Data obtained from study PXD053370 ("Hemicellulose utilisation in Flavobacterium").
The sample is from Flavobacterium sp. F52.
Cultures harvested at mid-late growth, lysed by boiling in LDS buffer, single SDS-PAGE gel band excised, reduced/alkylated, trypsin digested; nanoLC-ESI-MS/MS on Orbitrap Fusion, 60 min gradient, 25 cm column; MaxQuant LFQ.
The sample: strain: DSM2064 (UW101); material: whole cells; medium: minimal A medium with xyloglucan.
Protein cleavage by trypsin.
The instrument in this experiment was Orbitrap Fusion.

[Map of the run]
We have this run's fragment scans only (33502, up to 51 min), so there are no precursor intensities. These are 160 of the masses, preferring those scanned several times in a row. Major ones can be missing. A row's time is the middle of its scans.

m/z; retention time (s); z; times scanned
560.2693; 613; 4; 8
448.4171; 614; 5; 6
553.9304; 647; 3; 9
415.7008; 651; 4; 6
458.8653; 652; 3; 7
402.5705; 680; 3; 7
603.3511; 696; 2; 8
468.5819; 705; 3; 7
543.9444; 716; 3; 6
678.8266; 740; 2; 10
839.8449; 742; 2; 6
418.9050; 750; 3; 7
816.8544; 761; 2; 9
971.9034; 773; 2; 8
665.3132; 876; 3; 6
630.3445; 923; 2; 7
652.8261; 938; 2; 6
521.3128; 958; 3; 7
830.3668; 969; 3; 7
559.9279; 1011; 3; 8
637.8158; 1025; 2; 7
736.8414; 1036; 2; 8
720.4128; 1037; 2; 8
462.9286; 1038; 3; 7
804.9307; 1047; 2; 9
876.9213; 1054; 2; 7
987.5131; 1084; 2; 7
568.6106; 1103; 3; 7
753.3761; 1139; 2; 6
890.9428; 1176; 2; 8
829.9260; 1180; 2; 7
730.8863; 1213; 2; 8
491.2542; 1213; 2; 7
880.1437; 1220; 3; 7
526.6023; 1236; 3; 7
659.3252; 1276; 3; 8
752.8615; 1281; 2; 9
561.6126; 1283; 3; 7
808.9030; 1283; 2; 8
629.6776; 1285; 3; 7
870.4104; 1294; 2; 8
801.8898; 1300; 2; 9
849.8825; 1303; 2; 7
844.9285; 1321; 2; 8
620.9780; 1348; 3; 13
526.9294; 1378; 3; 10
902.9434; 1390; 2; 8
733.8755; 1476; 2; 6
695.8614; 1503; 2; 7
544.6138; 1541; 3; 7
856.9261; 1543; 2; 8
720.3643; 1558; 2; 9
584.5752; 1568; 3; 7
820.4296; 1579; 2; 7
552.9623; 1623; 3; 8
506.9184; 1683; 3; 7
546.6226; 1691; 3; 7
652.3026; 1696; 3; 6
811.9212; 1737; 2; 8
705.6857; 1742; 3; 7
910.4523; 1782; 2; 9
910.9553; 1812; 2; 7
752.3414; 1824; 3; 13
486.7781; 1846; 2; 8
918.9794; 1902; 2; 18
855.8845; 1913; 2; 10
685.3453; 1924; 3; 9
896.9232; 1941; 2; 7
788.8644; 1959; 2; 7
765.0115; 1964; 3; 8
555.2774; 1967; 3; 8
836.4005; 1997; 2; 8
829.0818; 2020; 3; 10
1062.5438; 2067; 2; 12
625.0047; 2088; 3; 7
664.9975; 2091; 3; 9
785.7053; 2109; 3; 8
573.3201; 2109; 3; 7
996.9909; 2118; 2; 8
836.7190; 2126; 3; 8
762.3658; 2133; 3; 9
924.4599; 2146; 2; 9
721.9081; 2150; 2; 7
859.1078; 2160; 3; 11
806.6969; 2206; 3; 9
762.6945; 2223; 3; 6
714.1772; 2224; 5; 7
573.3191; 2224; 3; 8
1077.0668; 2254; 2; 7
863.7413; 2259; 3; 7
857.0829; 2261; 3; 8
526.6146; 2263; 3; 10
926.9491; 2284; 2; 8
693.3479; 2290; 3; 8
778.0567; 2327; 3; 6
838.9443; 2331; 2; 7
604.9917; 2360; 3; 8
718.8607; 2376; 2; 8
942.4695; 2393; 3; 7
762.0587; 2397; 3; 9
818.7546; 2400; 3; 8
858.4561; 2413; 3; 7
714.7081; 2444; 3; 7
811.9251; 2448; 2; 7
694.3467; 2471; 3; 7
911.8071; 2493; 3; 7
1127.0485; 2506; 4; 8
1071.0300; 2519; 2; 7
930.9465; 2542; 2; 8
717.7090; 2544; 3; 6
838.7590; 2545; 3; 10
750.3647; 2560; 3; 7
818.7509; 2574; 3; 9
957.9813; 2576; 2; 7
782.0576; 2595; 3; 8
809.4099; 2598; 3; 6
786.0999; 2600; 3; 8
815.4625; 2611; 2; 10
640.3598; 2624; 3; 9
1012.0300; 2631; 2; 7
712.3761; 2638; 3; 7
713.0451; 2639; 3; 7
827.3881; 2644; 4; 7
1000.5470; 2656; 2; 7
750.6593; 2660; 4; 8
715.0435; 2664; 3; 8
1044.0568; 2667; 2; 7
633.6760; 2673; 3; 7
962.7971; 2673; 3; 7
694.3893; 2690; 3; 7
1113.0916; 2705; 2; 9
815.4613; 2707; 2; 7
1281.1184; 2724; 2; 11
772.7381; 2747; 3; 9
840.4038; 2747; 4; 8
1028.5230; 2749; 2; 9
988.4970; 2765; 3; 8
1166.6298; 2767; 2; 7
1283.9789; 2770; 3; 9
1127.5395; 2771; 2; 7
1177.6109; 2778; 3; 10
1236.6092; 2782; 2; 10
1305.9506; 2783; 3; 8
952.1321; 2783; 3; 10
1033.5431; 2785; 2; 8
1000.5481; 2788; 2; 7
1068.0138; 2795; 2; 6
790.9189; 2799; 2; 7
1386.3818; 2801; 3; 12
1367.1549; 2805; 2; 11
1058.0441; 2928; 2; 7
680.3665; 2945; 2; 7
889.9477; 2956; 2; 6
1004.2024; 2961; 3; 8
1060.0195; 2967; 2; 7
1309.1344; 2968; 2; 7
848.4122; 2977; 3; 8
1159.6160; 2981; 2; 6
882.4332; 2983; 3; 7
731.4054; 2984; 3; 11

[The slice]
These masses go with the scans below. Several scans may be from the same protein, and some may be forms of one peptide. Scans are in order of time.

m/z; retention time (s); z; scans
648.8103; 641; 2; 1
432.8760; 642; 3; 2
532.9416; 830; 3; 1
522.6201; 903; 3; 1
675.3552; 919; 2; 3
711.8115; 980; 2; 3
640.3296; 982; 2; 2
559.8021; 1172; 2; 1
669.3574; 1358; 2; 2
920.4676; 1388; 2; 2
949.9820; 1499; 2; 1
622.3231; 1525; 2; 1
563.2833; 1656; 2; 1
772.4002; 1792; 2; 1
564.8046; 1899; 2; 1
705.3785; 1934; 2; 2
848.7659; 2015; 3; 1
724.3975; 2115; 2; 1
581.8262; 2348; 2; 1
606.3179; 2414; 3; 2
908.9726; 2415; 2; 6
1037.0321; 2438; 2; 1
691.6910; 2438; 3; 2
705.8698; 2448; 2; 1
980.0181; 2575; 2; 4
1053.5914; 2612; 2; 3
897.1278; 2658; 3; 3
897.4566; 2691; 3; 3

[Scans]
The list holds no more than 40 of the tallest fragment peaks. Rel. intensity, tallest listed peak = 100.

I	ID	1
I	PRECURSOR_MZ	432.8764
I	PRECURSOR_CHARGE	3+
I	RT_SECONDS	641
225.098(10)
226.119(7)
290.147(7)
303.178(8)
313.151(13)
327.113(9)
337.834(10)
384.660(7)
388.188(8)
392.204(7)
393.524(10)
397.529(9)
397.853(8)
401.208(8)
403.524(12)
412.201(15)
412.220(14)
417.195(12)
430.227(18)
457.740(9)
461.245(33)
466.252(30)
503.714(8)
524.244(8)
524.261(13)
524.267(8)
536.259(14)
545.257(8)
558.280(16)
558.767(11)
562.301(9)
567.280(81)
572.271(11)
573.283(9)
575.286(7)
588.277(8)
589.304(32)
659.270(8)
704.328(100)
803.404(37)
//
Possible sequences:
- YSDKVDQSAQR (confidence 99%)
Peak identities:
* 303.18 = y2
* 430.23 = internal-SDKV
* 457.74 = y8-NH3++
* 461.25 = y4
* 466.25 = y8++
* 558.28 = y10-H2O++
* 558.77 = y10-NH3++
* 567.28 = y10++
* 572.27 = y5-NH3
* 575.29 = b5-H2O
* 589.30 = y5
* 704.33 = y6
* 803.40 = y7

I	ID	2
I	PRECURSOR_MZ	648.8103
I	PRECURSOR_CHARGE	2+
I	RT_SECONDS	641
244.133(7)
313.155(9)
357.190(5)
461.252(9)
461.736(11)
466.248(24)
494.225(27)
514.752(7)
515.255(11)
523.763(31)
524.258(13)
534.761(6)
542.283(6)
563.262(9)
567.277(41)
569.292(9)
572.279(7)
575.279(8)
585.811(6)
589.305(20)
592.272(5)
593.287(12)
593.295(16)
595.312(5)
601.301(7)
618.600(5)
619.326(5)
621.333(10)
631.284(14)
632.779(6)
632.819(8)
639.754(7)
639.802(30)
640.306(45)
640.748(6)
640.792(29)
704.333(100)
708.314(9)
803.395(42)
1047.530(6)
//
The same neutral mass as scan 1, in a different charge state and at about the same time. Shared peaks include that scan's y4, y5, y6, y7, y8++ and y10++.
Possible sequences:
- YSDKVDQSAQR (confidence 99%)
Peak identities:
* 357.19 = y3-NH3
* 461.25 = y4
* 466.25 = y8++
* 494.23 = b4
* 514.75 = y9-H2O++
* 515.26 = y9-NH3++
* 523.76 = y9++
* 567.28 = y10++
* 572.28 = y5-NH3
* 575.28 = b5-H2O
* 589.31 = y5
* 593.30 = b5
* 639.80 = parent-H2O++
* 640.31 = parent-NH3++
* 704.33 = y6
* 708.31 = b6
* 803.40 = y7

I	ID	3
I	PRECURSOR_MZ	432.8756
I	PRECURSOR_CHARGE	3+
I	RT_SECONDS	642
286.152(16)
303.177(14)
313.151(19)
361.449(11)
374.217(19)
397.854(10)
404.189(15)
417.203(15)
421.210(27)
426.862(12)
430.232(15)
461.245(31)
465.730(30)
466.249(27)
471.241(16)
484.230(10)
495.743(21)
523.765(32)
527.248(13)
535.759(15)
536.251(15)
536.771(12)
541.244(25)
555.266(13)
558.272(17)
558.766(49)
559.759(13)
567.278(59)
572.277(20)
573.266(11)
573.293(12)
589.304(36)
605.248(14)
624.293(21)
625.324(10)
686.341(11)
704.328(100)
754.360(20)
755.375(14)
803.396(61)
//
The same neutral mass as scan 2, at another charge and at about the same time. Shared peaks include that scan's y4, y5, y6, y7, y8++, y9++ and y10++.
Possible sequences:
- YSDKVDQSAQR (confidence 99%)
Peak identities:
* 286.15 = y2-NH3
* 303.18 = y2
* 374.22 = y3
* 430.23 = internal-SDKV
* 461.25 = y4
* 466.25 = y8++
* 523.77 = y9++
* 558.27 = y10-H2O++
* 558.77 = y10-NH3++
* 567.28 = y10++
* 572.28 = y5-NH3
* 589.30 = y5
* 704.33 = y6
* 803.40 = y7

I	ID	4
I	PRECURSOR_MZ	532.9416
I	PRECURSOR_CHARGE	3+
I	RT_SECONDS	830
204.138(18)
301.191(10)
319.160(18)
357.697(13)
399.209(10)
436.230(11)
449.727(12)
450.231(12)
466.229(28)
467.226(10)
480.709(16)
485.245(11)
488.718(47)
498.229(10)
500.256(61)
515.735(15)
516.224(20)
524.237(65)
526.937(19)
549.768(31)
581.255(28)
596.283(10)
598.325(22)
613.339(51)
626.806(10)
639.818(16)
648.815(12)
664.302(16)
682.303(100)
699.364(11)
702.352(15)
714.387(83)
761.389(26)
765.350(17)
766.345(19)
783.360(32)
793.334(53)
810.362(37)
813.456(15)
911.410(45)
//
Possible sequences:
- REALQYHAEPTPGK (confidence 99%)
Peak identities:
* 301.19 = y3
* 449.73 = b7++
* 450.23 = b7++ 13C
* 485.25 = b8++
* 526.94 = parent-H2O+++
* 549.77 = b9++
* 598.33 = b5
* 639.82 = b11-H2O++
* 648.82 = b11++
* 699.36 = y7
* 761.39 = b6

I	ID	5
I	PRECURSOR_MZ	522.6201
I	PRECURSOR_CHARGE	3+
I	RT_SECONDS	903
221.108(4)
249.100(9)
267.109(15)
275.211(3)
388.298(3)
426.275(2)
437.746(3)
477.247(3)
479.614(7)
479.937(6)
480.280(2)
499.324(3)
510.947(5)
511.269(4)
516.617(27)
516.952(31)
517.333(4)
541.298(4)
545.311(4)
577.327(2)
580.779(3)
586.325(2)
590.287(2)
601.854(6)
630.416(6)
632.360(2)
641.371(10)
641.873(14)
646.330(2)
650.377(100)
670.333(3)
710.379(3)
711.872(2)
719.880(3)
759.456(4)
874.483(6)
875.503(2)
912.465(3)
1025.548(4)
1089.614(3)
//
Possible sequences:
- EHPLSKDELEIKK (confidence 99%)
Peak identities:
* 249.10 = b2-H2O
* 267.11 = b2
* 275.21 = y2
* 388.30 = y3
* 437.75 = y7++
* 477.25 = b4
* 499.32 = y4-H2O
* 516.62 = parent-H2O+++
* 516.95 = parent-NH3+++
* 517.33 = y4
* 541.30 = internal-PLSKD
* 545.31 = y9++
* 580.78 = b10-H2O++
* 601.85 = y10++
* 630.42 = y5
* 641.37 = y11-H2O++
* 641.87 = y11-NH3++
* 646.33 = b11++
* 650.38 = y11++
* 710.38 = b12++
* 759.46 = y6
* 874.48 = y7
* 1089.61 = y9

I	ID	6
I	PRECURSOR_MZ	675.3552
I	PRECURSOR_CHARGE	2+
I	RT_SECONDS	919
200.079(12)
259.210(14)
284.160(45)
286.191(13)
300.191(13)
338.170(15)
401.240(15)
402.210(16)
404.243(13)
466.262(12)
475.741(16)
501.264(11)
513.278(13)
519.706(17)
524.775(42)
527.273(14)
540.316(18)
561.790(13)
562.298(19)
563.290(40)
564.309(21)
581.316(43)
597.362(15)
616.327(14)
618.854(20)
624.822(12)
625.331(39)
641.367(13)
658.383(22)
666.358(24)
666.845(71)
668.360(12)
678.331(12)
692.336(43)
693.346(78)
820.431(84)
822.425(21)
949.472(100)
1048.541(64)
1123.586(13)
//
Possible sequences:
- TSIVEKEQYPR (confidence 99%)
Peak identities:
* 284.16 = b3-H2O
* 300.19 = internal-SIV
* 401.24 = b4
* 402.21 = y6-NH3++
* 524.78 = y8++
* 563.29 = y4
* 581.32 = y9++
* 658.38 = b6
* 666.85 = parent-NH3++
* 692.34 = y5
* 820.43 = y6
* 949.47 = y7
* 1048.54 = y8

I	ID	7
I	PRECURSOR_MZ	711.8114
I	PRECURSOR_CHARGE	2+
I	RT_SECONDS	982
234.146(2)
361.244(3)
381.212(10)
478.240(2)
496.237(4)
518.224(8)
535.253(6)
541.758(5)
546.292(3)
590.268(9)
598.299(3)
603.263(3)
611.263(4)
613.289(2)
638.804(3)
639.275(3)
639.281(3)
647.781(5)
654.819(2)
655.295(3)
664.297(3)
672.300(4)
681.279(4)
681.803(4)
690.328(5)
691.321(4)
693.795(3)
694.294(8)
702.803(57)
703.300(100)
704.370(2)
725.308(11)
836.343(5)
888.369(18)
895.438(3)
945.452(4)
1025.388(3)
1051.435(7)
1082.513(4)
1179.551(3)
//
Possible sequences:
- QDKYYNDDFSK (confidence 99%)
Peak identities:
* 234.15 = y2
* 381.21 = y3
* 496.24 = y4
* 518.22 = b4-NH3
* 535.25 = b4
* 590.27 = y9++
* 611.26 = y5
* 639.28 = y10-NH3++
* 647.78 = y10++
* 681.28 = b5-NH3
* 702.80 = parent-H2O++
* 703.30 = parent-NH3++
* 725.31 = y6
* 888.37 = y7
* 1025.39 = b8-NH3
* 1051.44 = y8

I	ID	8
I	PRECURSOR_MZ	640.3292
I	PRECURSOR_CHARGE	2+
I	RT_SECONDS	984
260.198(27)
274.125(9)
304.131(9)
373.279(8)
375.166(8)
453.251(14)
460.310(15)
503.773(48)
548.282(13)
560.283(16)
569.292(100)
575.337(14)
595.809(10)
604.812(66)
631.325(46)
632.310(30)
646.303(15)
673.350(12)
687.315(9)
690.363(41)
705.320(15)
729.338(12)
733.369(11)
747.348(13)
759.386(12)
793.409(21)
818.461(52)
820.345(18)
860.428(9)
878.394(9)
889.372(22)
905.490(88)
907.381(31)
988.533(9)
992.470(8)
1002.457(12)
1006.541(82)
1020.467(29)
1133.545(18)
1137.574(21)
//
Possible sequences:
- AAMTSKDDSILK (confidence 99%)
Peak identities:
* 260.20 = y2
* 274.13 = b3
* 304.13 = internal-AMT
* 373.28 = y3
* 375.17 = b4
* 453.25 = y8++
* 460.31 = y4
* 503.77 = y9++
* 560.28 = y10-H2O++
* 569.29 = y10++
* 575.34 = y5
* 595.81 = y11-H2O++
* 604.81 = y11++
* 631.33 = parent-H2O++
* 687.32 = b7-H2O
* 690.36 = y6
* 705.32 = b7
* 818.46 = y7
* 820.35 = b8
* 889.37 = b9-H2O
* 905.49 = y8
* 907.38 = b9
* 988.53 = y9-H2O
* 992.47 = a10
* 1002.46 = b10-H2O
* 1006.54 = y9
* 1020.47 = b10
* 1133.55 = b11
* 1137.57 = y10

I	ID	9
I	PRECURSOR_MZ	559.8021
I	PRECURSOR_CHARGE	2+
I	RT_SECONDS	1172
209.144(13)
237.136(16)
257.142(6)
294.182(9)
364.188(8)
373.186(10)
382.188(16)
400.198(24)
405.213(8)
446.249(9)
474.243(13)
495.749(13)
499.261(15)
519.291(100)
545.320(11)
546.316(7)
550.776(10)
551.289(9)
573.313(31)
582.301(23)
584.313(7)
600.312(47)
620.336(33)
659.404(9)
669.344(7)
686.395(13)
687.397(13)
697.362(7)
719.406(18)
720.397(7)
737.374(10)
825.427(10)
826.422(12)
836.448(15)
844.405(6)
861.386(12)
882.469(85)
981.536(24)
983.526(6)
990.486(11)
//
Possible sequences:
- HVYVTPQFK (confidence 99%)
Peak identities:
* 237.14 = b2
* 294.18 = y2
* 364.19 = internal-YVT
* 373.19 = internal-PQF
* 382.19 = b3-H2O
* 400.20 = b3
* 405.21 = y3-NH3
* 499.26 = b4
* 519.29 = y4
* 551.29 = parent-NH3++
* 582.30 = b5-H2O
* 600.31 = b5
* 620.34 = y5
* 697.36 = b6
* 719.41 = y6
* 825.43 = b7
* 882.47 = y7
* 981.54 = y8

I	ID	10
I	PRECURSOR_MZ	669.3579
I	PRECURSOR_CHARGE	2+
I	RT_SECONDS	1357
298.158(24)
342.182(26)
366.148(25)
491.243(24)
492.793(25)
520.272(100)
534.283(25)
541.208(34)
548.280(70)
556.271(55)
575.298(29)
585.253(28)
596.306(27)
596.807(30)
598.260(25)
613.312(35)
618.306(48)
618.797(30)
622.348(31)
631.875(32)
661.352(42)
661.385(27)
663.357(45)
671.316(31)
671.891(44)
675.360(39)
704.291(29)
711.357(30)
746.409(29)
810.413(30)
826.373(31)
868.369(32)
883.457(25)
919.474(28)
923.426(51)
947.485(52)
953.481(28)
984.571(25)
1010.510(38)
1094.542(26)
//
Possible sequences:
- IINNHAFHFPK (confidence 99%)
Peak identities:
* 556.27 = y9++
* 575.30 = b5-NH3
* 596.31 = b10++
* 596.81 = b10++ 13C
* 663.36 = b6
* 675.36 = y5
* 883.46 = y7
* 947.49 = b8
* 1094.54 = b9

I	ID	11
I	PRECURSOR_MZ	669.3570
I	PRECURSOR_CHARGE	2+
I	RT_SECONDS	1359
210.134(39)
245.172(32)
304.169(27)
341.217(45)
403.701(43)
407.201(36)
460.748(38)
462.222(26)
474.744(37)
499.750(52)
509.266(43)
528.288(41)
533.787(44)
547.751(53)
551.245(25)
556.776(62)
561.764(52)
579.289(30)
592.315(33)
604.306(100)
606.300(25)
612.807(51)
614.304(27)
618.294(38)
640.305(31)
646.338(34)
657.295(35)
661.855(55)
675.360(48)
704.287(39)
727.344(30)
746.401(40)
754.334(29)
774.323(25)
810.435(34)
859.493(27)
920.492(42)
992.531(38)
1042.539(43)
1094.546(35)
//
Possible sequences:
- IINNHAFHFPK (confidence 99%)
Peak identities:
* 341.22 = b3
* 528.29 = y4
* 547.75 = y9-NH3++
* 592.32 = b5
* 604.31 = y10-NH3++
* 612.81 = y10++
* 646.34 = b6-NH3
* 675.36 = y5
* 746.40 = y6
* 810.44 = b7
* 1094.55 = b9

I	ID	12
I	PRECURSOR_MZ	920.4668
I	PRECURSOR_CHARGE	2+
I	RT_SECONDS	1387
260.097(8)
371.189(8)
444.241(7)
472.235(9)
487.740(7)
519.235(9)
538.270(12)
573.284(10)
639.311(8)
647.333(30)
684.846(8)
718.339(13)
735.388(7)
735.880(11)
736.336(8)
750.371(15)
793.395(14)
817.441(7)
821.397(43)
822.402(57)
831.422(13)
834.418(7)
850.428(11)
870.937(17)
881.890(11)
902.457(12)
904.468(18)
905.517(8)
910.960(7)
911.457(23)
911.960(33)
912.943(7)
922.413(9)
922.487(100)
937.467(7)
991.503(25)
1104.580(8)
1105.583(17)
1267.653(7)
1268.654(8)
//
Possible sequences:
- VVGDTTYISSGLKENEK (confidence 65%)
- VVGDTTYLSSGLKENEK (confidence 30%)
These differ only by I and L, which have the same mass.
From: RND family efflux transporter MFP subunit (NU08_4312, A0A444VT36, Flavobacterium anhuiense)
Peak identities, assuming the first:
* 371.19 = b4
* 444.24 = a5
* 472.24 = b5
* 487.74 = y9-NH3++
* 519.24 = y4
* 573.28 = b6
* 647.33 = y5
* 684.85 = y12++
* 718.34 = b7-H2O
* 735.39 = y13++
* 736.34 = b7
* 817.44 = y7
* 821.40 = y15++
* 831.42 = b8-H2O
* 870.94 = y16++
* 904.47 = y8
* 911.46 = parent-H2O++
* 911.96 = parent-NH3++
* 991.50 = y9
* 1104.58 = y10
* 1267.65 = y11
* 1268.65 = y11 13C

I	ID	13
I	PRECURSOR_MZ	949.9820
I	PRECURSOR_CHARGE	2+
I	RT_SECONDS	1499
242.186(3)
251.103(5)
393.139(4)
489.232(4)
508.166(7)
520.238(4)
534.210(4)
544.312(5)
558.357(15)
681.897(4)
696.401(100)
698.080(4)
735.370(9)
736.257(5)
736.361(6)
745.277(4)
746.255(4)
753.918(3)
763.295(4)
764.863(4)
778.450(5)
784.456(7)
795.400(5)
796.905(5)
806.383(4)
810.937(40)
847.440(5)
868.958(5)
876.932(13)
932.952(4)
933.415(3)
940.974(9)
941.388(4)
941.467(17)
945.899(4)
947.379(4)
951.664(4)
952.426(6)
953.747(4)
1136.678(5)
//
Possible sequences:
- YDNDPSAPVRPEQGLLK (confidence 90%)
From: 3-isopropylmalate dehydrogenase (leuB, A0ABY0L8E1, Flavobacterium anhuiense)
Peak identities:
* 242.19 = y2-H2O
* 251.10 = a2
* 393.14 = b3
* 508.17 = b4
* 558.36 = y5
* 696.40 = y13++
* 745.28 = b7-H2O
* 746.26 = b7-NH3
* 753.92 = y14++
* 763.30 = b7
* 784.46 = y7
* 810.94 = y15++
* 876.93 = b16++
* 940.97 = parent-H2O++
* 941.39 = b9-H2O
* 941.47 = parent-NH3++
* 1136.68 = y10

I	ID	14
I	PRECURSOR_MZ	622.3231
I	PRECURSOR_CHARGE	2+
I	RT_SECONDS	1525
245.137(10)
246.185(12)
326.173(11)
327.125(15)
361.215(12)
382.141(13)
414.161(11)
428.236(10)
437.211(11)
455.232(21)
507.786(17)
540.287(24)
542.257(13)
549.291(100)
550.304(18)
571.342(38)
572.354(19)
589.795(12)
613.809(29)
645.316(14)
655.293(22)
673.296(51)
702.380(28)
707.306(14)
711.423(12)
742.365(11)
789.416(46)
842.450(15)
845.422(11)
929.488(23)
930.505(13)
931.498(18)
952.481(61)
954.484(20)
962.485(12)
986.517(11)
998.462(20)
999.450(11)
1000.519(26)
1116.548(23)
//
Possible sequences:
- KYYSMPIDVK (confidence 99%)
Peak identities:
* 246.19 = y2
* 326.17 = internal-PID
* 361.22 = y3
* 382.14 = internal-YSM
* 437.21 = b3-H2O
* 455.23 = b3
* 542.26 = b4
* 571.34 = y5
* 613.81 = parent-NH3++
* 655.29 = b5-H2O
* 673.30 = b5
* 702.38 = y6
* 789.42 = y7
* 952.48 = y8
* 998.46 = b8

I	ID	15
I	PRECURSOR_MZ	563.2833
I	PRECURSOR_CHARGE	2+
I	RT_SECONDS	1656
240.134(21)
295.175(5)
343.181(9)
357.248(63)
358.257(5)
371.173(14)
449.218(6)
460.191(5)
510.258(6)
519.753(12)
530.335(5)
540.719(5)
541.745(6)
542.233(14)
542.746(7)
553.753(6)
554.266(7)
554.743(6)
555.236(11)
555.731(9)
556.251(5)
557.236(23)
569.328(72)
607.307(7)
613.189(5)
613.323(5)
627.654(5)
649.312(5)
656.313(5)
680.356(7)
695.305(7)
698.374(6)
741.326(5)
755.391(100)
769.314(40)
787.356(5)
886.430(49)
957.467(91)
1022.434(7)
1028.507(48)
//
Possible sequences:
- PAAMGEPDPLK (confidence 99%)
Peak identities:
* 240.13 = b3
* 343.18 = a4
* 357.25 = y3
* 371.17 = b4
* 557.24 = b6
* 569.33 = y5
* 680.36 = y6-H2O
* 698.37 = y6
* 741.33 = a8
* 755.39 = y7
* 769.31 = b8
* 886.43 = y8
* 957.47 = y9
* 1028.51 = y10

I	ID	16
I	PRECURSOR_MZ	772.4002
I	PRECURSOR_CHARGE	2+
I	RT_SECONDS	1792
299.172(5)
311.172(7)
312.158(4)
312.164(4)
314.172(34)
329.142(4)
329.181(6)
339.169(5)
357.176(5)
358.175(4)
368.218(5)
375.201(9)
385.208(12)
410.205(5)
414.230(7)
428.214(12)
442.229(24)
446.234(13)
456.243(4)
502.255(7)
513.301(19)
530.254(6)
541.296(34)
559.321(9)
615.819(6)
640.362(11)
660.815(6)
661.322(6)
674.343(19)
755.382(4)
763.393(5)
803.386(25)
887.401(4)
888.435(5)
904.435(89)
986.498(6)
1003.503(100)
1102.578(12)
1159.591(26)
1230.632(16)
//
Possible sequences:
- ALEAGVVTEDLANGGK (confidence 99%)
From: 3-isopropylmalate dehydrogenase (leuB, A0ABY0L8E1, Flavobacterium anhuiense)
Peak identities:
* 299.17 = internal-LAN
* 314.17 = b3
* 357.18 = internal-EAGV
* 358.18 = y4-NH3
* 375.20 = y4
* 385.21 = b4
* 442.23 = b5
* 446.23 = y5
* 502.26 = y10++
* 513.30 = a6
* 541.30 = b6
* 559.32 = y6
* 615.82 = y13++
* 640.36 = b7
* 674.34 = y7
* 763.39 = parent-H2O++
* 803.39 = y8
* 887.40 = y9-NH3
* 904.44 = y9
* 1003.50 = y10
* 1102.58 = y11
* 1159.59 = y12
* 1230.63 = y13

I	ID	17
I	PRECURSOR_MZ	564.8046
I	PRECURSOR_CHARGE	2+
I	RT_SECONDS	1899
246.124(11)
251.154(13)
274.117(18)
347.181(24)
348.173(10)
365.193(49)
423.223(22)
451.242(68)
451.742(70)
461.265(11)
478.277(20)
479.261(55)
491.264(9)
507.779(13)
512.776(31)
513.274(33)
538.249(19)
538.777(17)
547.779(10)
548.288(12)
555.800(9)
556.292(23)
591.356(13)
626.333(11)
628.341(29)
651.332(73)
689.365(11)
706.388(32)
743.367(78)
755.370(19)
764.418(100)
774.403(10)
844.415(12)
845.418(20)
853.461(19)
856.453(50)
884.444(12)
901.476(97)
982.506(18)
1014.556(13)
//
Possible sequences:
- NIHLLDFEK (confidence 99%)
From: Protein-glutamine gamma-glutamyltransferase-like C-terminal domain-containing protein (NU08_2457, A0A444VXZ6, Flavobacterium anhuiense)
Peak identities:
* 347.18 = b3-H2O
* 365.19 = b3
* 423.22 = y3
* 451.24 = y7++
* 451.74 = y7++ 13C
* 478.28 = b4
* 479.26 = internal-HLLD
* 507.78 = y8++
* 538.25 = y4
* 555.80 = parent-H2O++
* 556.29 = parent-NH3++
* 591.36 = b5
* 651.33 = y5
* 689.37 = b6-NH3
* 706.39 = b6
* 764.42 = y6
* 853.46 = b7
* 884.44 = y7-NH3
* 901.48 = y7
* 982.51 = b8
* 1014.56 = y8

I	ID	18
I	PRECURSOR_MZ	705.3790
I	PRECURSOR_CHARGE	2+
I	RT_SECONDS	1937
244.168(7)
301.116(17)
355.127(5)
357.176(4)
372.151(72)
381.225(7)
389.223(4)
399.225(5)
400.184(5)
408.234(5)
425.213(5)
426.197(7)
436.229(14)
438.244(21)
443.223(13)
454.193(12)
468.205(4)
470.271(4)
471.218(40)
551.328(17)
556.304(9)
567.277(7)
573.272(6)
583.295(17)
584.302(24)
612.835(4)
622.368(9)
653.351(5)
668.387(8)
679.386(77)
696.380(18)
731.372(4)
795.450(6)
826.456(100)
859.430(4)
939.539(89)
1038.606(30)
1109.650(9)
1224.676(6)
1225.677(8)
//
Possible sequences:
- NADAVLFGAIGHPK (confidence 99%)
From: 3-isopropylmalate dehydrogenase (leuB, A0ABY0L8E1, Flavobacterium anhuiense)
Peak identities:
* 244.17 = y2
* 301.12 = b3
* 355.13 = b4-NH3
* 357.18 = internal-ADAV
* 372.15 = b4
* 381.23 = y3
* 399.23 = internal-DAVL
* 438.24 = y4
* 443.22 = a5
* 454.19 = b5-NH3
* 470.27 = y9++
* 471.22 = b5
* 551.33 = y5
* 556.30 = a6
* 567.28 = b6-NH3
* 584.30 = b6
* 612.84 = y12++
* 622.37 = y6
* 679.39 = y7
* 696.38 = parent-H2O++
* 731.37 = b7
* 826.46 = y8
* 859.43 = b9
* 939.54 = y9
* 1038.61 = y10
* 1109.65 = y11
* 1224.68 = y12
* 1225.68 = y12 13C

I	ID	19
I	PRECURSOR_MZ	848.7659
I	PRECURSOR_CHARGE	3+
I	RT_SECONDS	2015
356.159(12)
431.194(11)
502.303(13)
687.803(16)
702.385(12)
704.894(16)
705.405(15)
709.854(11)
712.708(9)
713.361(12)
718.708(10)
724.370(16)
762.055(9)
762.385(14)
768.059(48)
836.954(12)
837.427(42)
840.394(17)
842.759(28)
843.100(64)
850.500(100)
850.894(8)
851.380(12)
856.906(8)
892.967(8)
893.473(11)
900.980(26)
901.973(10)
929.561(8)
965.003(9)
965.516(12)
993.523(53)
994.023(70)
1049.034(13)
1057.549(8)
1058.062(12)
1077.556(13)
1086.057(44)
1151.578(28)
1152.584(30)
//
Possible sequences:
- EIMGQGQQTYTHLELLAEAQKR (confidence 99%)
Peak identities:
* 356.16 = b3-H2O
* 431.19 = b4
* 502.30 = y4
* 687.80 = b12++
* 702.39 = y6
* 704.89 = y12++
* 724.37 = y19+++
* 768.06 = y20+++
* 836.95 = y14++
* 842.76 = parent-H2O+++
* 843.10 = parent-H2O+++ 13C
* 856.91 = b15-NH3++
* 900.98 = y15++
* 965.00 = y16++
* 993.52 = y17++
* 994.02 = y17++ 13C
* 1049.03 = y18-NH3++
* 1057.55 = y18++
* 1077.56 = y19-NH3++
* 1086.06 = y19++
* 1151.58 = y20++

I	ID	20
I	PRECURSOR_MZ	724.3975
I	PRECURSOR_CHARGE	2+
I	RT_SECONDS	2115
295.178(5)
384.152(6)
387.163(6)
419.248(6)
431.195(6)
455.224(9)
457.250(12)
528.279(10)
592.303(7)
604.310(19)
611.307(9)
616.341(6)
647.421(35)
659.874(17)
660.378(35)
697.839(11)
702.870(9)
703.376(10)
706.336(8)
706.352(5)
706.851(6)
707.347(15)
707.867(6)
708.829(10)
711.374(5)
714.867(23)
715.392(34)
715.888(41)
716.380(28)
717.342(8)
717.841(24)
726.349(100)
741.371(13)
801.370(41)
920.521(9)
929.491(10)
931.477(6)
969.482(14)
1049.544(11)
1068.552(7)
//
Possible sequences:
- ERIEGTDLVFLR (confidence 90%)
From: 3-isopropylmalate dehydrogenase (leuB, A0ABY0L8E1, Flavobacterium anhuiense)
Peak identities:
* 528.28 = b4
* 647.42 = y5
* 659.87 = y11++
* 715.39 = parent-H2O++
* 715.89 = parent-NH3++
* 801.37 = b7
* 920.52 = y8
* 1049.54 = y9

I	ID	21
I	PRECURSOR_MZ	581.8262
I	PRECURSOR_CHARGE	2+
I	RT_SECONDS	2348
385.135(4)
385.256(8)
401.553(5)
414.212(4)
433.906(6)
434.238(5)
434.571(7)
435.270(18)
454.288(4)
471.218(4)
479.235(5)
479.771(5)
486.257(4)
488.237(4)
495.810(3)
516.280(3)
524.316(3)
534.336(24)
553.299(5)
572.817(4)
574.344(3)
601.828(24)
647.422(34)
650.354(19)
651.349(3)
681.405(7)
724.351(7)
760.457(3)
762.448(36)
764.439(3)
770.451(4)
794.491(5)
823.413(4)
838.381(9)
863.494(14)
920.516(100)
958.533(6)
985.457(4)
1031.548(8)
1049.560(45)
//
Relative to scan 20, the neutral mass is about 285.14 Da lighter. Shared peaks include that scan's y5, y8 and y9.
Possible sequences:
- IEGTDLVFLR (confidence 99%)
From: 3-isopropylmalate dehydrogenase (leuB, A0ABY0L8E1, Flavobacterium anhuiense)
Peak identities:
* 435.27 = y3
* 516.28 = y9-H2O++
* 534.34 = y4
* 572.82 = parent-H2O++
* 647.42 = y5
* 762.45 = y6
* 863.49 = y7
* 920.52 = y8
* 1031.55 = y9-H2O
* 1049.56 = y9

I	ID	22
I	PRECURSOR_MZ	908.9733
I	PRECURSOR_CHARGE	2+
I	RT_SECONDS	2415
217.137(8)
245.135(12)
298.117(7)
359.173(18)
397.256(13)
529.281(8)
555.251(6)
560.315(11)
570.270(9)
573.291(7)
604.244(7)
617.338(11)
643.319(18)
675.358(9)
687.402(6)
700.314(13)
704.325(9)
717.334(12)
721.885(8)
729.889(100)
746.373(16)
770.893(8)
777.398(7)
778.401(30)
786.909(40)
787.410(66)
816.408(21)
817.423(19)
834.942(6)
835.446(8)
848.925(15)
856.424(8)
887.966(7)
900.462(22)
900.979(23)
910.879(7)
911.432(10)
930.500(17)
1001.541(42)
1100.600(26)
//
Possible sequences:
- MINPNFVAIAEGYHIK (confidence 99%)
Peak identities:
* 217.14 = a2
* 245.14 = b2
* 359.17 = b3
* 397.26 = y3
* 560.32 = y4
* 570.27 = b5
* 617.34 = y5
* 700.31 = b6-NH3
* 717.33 = b6
* 729.89 = y13++
* 746.37 = y6
* 778.40 = y14-NH3++
* 786.91 = y14++
* 787.41 = y14++ 13C
* 816.41 = b7
* 817.42 = y7
* 834.94 = y15-NH3++
* 835.45 = y15-NH3++ 13C
* 900.46 = parent-NH3++
* 930.50 = y8
* 1001.54 = y9
* 1100.60 = y10

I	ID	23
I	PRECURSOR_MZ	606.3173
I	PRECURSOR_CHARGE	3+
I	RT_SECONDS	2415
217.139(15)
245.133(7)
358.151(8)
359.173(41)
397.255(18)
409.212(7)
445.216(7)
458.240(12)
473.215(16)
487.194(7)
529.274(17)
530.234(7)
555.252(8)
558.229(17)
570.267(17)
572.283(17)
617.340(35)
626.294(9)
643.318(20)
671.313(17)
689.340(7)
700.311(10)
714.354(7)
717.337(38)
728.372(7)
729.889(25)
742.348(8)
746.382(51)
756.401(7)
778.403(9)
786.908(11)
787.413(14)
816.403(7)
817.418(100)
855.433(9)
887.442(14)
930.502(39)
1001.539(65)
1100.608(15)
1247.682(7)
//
Same neutral mass as scan 22, at another charge and at about the same time. Recurring here: that scan's y5, y6, y7, y8, y9, y10, y13++ and y14++.
Possible sequences:
- MINPNFVAIAEGYHIK (confidence 99%)
Peak identities:
* 217.14 = a2
* 245.13 = b2
* 358.15 = internal-GYH
* 359.17 = b3
* 397.26 = y3
* 409.21 = y7++
* 458.24 = internal-PNFV
* 473.22 = internal-NPNF
* 487.19 = internal-EGYH
* 529.27 = internal-PNFVA
* 570.27 = b5
* 617.34 = y5
* 689.34 = a6
* 700.31 = b6-NH3
* 717.34 = b6
* 728.37 = y6-H2O
* 729.89 = y13++
* 746.38 = y6
* 778.40 = y14-NH3++
* 786.91 = y14++
* 787.41 = y14++ 13C
* 816.40 = b7
* 817.42 = y7
* 887.44 = b8
* 930.50 = y8
* 1001.54 = y9
* 1100.61 = y10
* 1247.68 = y11

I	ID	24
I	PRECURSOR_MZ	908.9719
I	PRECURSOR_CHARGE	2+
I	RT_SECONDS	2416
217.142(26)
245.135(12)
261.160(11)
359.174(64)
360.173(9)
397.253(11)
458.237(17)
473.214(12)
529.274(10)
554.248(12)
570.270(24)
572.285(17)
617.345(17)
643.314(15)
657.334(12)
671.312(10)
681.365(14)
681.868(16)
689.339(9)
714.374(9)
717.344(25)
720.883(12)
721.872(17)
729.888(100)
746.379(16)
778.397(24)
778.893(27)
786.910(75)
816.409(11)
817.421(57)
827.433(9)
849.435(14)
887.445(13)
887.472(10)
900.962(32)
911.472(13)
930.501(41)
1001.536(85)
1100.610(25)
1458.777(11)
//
The same neutral mass as scan 23, at another charge and at about the same time. The peaks in common include scan 23's y5, y6, y7, y8, y9, y10, y13++ and y14++.
Possible sequences:
- MINPNFVAIAEGYHIK (confidence 99%)
Peak identities:
* 245.14 = b2
* 359.17 = b3
* 397.25 = y3
* 458.24 = internal-PNFV
* 473.21 = internal-NPNF
* 529.27 = internal-PNFVA
* 570.27 = b5
* 617.35 = y5
* 681.37 = y12++
* 681.87 = y12++ 13C
* 689.34 = a6
* 717.34 = b6
* 720.88 = y13-H2O++
* 729.89 = y13++
* 746.38 = y6
* 778.40 = y14-NH3++
* 778.89 = y14-NH3++ 13C
* 786.91 = y14++
* 816.41 = b7
* 817.42 = y7
* 887.45 = b8
* 930.50 = y8
* 1001.54 = y9
* 1100.61 = y10
* 1458.78 = y13

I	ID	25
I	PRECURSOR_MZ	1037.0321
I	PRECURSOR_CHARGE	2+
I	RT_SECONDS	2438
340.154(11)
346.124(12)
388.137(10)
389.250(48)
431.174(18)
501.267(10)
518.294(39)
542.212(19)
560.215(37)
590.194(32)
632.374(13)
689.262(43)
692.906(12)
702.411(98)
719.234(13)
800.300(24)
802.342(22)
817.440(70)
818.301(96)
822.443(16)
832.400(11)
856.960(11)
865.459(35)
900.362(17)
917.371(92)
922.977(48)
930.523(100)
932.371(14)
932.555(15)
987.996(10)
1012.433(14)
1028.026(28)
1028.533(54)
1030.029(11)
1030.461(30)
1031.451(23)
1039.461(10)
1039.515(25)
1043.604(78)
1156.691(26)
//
Possible sequences:
- VEDSEEEVILLDAIENKK (confidence 99%)
Peak identities:
* 346.12 = internal-SEE
* 388.14 = internal-EEE
* 389.25 = y3
* 431.17 = b4
* 501.27 = y4-NH3
* 518.29 = y4
* 542.21 = b5-H2O
* 560.22 = b5
* 689.26 = b6
* 692.91 = y12++
* 702.41 = y6
* 800.30 = b7-H2O
* 817.44 = y7
* 818.30 = b7
* 856.96 = y15-NH3++
* 865.46 = y15++
* 917.37 = b8
* 922.98 = y16++
* 930.52 = y8
* 1012.43 = b9-H2O
* 1028.03 = parent-H2O++
* 1028.53 = parent-NH3++
* 1030.46 = b9
* 1043.60 = y9
* 1156.69 = y10

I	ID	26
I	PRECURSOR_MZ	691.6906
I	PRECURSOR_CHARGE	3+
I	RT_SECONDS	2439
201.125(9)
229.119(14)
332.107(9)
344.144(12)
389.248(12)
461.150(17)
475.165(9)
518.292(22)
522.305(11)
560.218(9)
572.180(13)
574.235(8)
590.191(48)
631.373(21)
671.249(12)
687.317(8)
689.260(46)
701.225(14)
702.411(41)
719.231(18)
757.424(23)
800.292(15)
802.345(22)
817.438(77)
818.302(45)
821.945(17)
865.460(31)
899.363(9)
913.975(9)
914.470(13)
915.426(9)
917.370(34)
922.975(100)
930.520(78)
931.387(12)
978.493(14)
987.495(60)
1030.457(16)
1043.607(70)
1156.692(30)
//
Same neutral mass as scan 25, in a different charge state and at about the same time. Recurring here: that scan's y4, y6, y7, y8, y9, y10, y15++ and y16++.
Possible sequences:
- VEDSEEEVILLDAIENKK (confidence 99%)
Peak identities:
* 201.13 = a2
* 229.12 = b2
* 332.11 = internal-EDS
* 344.14 = b3
* 389.25 = y3
* 461.15 = internal-EDSE
* 475.17 = internal-SEEE
* 518.29 = y4
* 522.31 = y9++
* 560.22 = b5
* 631.37 = y5
* 671.25 = b6-H2O
* 689.26 = b6
* 702.41 = y6
* 757.42 = y13++
* 800.29 = b7-H2O
* 817.44 = y7
* 818.30 = b7
* 821.95 = y14++
* 865.46 = y15++
* 899.36 = b8-H2O
* 913.98 = y16-H2O++
* 914.47 = y16-H2O++ 13C
* 917.37 = b8
* 922.98 = y16++
* 930.52 = y8
* 978.49 = y17-H2O++
* 987.50 = y17++
* 1030.46 = b9
* 1043.61 = y9
* 1156.69 = y10

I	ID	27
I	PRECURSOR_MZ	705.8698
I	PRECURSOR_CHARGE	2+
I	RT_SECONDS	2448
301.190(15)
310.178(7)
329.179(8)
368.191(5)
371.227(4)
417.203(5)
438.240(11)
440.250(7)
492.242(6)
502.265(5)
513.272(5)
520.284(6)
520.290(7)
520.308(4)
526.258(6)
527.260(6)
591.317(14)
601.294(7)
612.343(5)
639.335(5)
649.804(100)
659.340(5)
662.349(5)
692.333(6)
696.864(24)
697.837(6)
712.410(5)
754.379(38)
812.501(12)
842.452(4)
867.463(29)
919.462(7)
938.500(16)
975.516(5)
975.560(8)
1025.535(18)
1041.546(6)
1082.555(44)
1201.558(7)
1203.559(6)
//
Possible sequences:
- GTGLGSALYAEIMK (confidence 99%)
From: N-acetyltransferase GCN5 (NU08_1545, A0A444W052, Flavobacterium anhuiense)
Peak identities:
* 301.19 = a4
* 329.18 = b4
* 368.19 = b5-H2O
* 502.27 = y4-H2O
* 513.27 = y9++
* 520.28 = y4
* 526.26 = b7-H2O
* 591.32 = y5
* 696.86 = parent-H2O++
* 754.38 = y6
* 867.46 = y7
* 938.50 = y8
* 1025.54 = y9
* 1082.56 = y10

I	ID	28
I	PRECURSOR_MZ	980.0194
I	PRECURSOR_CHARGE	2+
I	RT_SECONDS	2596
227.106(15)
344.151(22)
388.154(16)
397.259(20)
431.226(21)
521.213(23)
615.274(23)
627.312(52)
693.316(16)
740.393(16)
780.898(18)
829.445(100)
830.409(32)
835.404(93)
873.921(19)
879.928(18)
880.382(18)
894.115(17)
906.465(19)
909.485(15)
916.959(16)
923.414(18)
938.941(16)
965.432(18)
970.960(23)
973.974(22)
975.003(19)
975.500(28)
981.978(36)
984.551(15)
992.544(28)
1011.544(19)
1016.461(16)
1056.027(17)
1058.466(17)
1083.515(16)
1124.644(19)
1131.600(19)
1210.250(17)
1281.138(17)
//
Possible sequences:
- MGLPEVTLGLIPGYGGTQR (confidence 60%)
From: Enoyl-CoA hydratase/isomerase (NU08_2907, A0A444VWR9, Flavobacterium anhuiense), if the peptide is right
Peak identities:
* 431.23 = internal-IPGY
* 627.31 = b6
* 829.45 = y16++
* 835.40 = y8
* 1011.54 = b10
* 1124.64 = b11

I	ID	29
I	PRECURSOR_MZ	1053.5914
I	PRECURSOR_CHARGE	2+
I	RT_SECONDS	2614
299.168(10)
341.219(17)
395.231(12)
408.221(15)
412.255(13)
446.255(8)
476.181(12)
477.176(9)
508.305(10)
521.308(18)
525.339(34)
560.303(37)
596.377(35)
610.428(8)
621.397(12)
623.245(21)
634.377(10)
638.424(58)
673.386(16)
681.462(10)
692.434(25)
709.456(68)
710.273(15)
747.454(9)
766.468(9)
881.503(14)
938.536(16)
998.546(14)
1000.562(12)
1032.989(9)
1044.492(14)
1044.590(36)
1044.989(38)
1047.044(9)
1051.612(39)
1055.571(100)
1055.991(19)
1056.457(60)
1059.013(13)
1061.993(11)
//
Possible sequences:
- LNIALLAGDGIGPEVINEAVK (confidence 99%)
From: 3-isopropylmalate dehydrogenase (leuB, A0ABY0L8E1, Flavobacterium anhuiense)
Peak identities:
* 299.17 = internal-NIA
* 341.22 = b3
* 395.23 = b4-NH3
* 412.26 = b4
* 446.26 = y4
* 508.31 = b5-NH3
* 525.34 = b5
* 560.30 = y5
* 610.43 = a6
* 621.40 = b6-NH3
* 638.42 = b6
* 673.39 = y6
* 681.46 = a7
* 692.43 = b7-NH3
* 709.46 = b7
* 766.47 = b8
* 881.50 = b9
* 938.54 = b10
* 998.55 = y9
* 1044.59 = parent-H2O++
* 1051.61 = b11
* 1055.57 = y10

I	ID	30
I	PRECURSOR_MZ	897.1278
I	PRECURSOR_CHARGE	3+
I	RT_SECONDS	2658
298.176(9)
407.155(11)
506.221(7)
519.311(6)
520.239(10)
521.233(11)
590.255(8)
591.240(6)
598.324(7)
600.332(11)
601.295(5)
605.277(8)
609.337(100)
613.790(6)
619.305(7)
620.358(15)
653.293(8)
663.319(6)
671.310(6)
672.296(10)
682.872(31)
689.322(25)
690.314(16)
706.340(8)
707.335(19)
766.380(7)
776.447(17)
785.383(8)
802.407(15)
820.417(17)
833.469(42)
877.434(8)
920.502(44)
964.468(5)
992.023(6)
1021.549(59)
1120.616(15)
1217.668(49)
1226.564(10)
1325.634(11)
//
Possible sequences:
- GTFNTSVLGSFDVFPVTSGGVTTLTGK (confidence 99%)
Peak identities:
* 298.18 = internal-PVT
* 407.16 = internal-GSFD
* 519.31 = y5
* 521.23 = b5
* 590.26 = b6-H2O
* 591.24 = b6-NH3
* 600.33 = y13-H2O++
* 609.34 = y13++
* 620.36 = y6
* 682.87 = y14++
* 689.32 = b7-H2O
* 707.34 = b7
* 776.45 = y8
* 802.41 = b8-H2O
* 820.42 = b8
* 833.47 = y9
* 877.43 = b9
* 920.50 = y10
* 964.47 = b10
* 992.02 = y20++
* 1021.55 = y11
* 1120.62 = y12
* 1217.67 = y13
* 1226.56 = b12
* 1325.63 = b13

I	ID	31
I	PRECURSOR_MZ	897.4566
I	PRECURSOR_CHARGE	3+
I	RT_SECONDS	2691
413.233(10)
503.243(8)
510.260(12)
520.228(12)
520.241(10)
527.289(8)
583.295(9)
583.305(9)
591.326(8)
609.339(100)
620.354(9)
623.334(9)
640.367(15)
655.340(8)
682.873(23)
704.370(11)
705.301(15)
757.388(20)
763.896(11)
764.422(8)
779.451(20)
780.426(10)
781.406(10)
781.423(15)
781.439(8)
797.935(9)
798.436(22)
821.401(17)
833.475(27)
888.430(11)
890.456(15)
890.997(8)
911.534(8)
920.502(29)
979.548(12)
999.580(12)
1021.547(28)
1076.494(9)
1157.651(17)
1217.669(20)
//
Against scan 30, this peptide measures about 0.99 Da heavier. The peaks in common include scan 30's y6, y9, y10, y11, y13, y13++ and y14++. Moved by the same mass: scan 30's b8 to 821.40.
Possible sequences:
- GTFN(deam)TSVLGSFDVFPVTSGGVTTLTGK (confidence 75%)
Peak identities:
* 609.34 = y13++
* 620.35 = y6
* 682.87 = y14++
* 781.41 = y16-NH3++
* 821.40 = b8
* 833.48 = y9
* 920.50 = y10
* 1021.55 = y11
* 1217.67 = y13

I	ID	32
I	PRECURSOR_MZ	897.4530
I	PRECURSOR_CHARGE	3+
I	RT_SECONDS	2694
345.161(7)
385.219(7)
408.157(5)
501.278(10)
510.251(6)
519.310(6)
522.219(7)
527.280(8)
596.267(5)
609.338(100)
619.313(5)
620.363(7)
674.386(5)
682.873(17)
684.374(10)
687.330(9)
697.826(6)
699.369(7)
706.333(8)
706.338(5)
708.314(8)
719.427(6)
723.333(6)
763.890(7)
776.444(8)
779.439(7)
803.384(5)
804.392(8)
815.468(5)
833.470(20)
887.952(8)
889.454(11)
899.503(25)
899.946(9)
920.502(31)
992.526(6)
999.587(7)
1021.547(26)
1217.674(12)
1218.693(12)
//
Against scan 30, this peptide measures about 0.98 Da heavier. Shared peaks include that scan's y6, y8, y9, y10, y11, y13, y13++ and y14++. Shifted by that mass: that scan's b5 to 522.22, b7 to 708.31.
Possible sequences:
- GTFN(deam)TSVLGSFDVFPVTSGGVTTLTGK (confidence 85%)
Peak identities:
* 519.31 = y5
* 522.22 = b5
* 609.34 = y13++
* 620.36 = y6
* 682.87 = y14++
* 708.31 = b7
* 719.43 = y7
* 776.44 = y8
* 803.38 = b8-H2O
* 815.47 = y9-H2O
* 833.47 = y9
* 920.50 = y10
* 1021.55 = y11
* 1217.67 = y13

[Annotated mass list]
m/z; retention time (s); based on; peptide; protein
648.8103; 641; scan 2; YSDKVDQSAQR; -
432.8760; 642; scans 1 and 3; YSDKVDQSAQR; -
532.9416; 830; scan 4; REALQYHAEPTPGK; -
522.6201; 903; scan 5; EHPLSKDELEIKK; -
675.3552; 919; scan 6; TSIVEKEQYPR; -
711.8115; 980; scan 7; QDKYYNDDFSK; -
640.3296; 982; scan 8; AAMTSKDDSILK; -
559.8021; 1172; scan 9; HVYVTPQFK; -
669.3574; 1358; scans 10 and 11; IINNHAFHFPK; -
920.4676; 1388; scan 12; VVGDTTYISSGLKENEK (I or L uncertain); RND family efflux transporter MFP subunit (A0A444VT36)
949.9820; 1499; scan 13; YDNDPSAPVRPEQGLLK; leuB
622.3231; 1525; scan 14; KYYSMPIDVK; -
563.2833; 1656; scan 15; PAAMGEPDPLK; -
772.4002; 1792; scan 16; ALEAGVVTEDLANGGK; leuB
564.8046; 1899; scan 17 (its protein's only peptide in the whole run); NIHLLDFEK; Protein-glutamine gamma-glutamyltransferase-like C-terminal domain-containing protein (A0A444VXZ6) (rests on one peptide)
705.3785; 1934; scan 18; NADAVLFGAIGHPK; leuB
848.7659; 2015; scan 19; EIMGQGQQTYTHLELLAEAQKR; -
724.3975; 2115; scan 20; ERIEGTDLVFLR; leuB
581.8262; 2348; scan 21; IEGTDLVFLR; leuB
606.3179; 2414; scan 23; MINPNFVAIAEGYHIK; -
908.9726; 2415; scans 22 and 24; MINPNFVAIAEGYHIK; -
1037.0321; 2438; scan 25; VEDSEEEVILLDAIENKK; -
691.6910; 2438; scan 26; VEDSEEEVILLDAIENKK; -
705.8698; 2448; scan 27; GTGLGSALYAEIMK; N-acetyltransferase GCN5 (A0A444W052)
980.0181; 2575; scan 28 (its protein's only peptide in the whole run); MGLPEVTLGLIPGYGGTQR (uncertain); Enoyl-CoA hydratase/isomerase (A0A444VWR9), if the peptide is right (rests on one peptide)
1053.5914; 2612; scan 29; LNIALLAGDGIGPEVINEAVK; leuB
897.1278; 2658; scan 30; GTFNTSVLGSFDVFPVTSGGVTTLTGK; -
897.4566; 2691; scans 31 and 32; GTFN(deam)TSVLGSFDVFPVTSGGVTTLTGK; -

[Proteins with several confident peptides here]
- Scans 13, 16, 18, 20, 21 and 29: 6 peptides of 3-isopropylmalate dehydrogenase (leuB, A0ABY0L8E1, Flavobacterium anhuiense). These scans cover residues 3-23, 65-95, 124-135 and 321-336 of its 351 residues.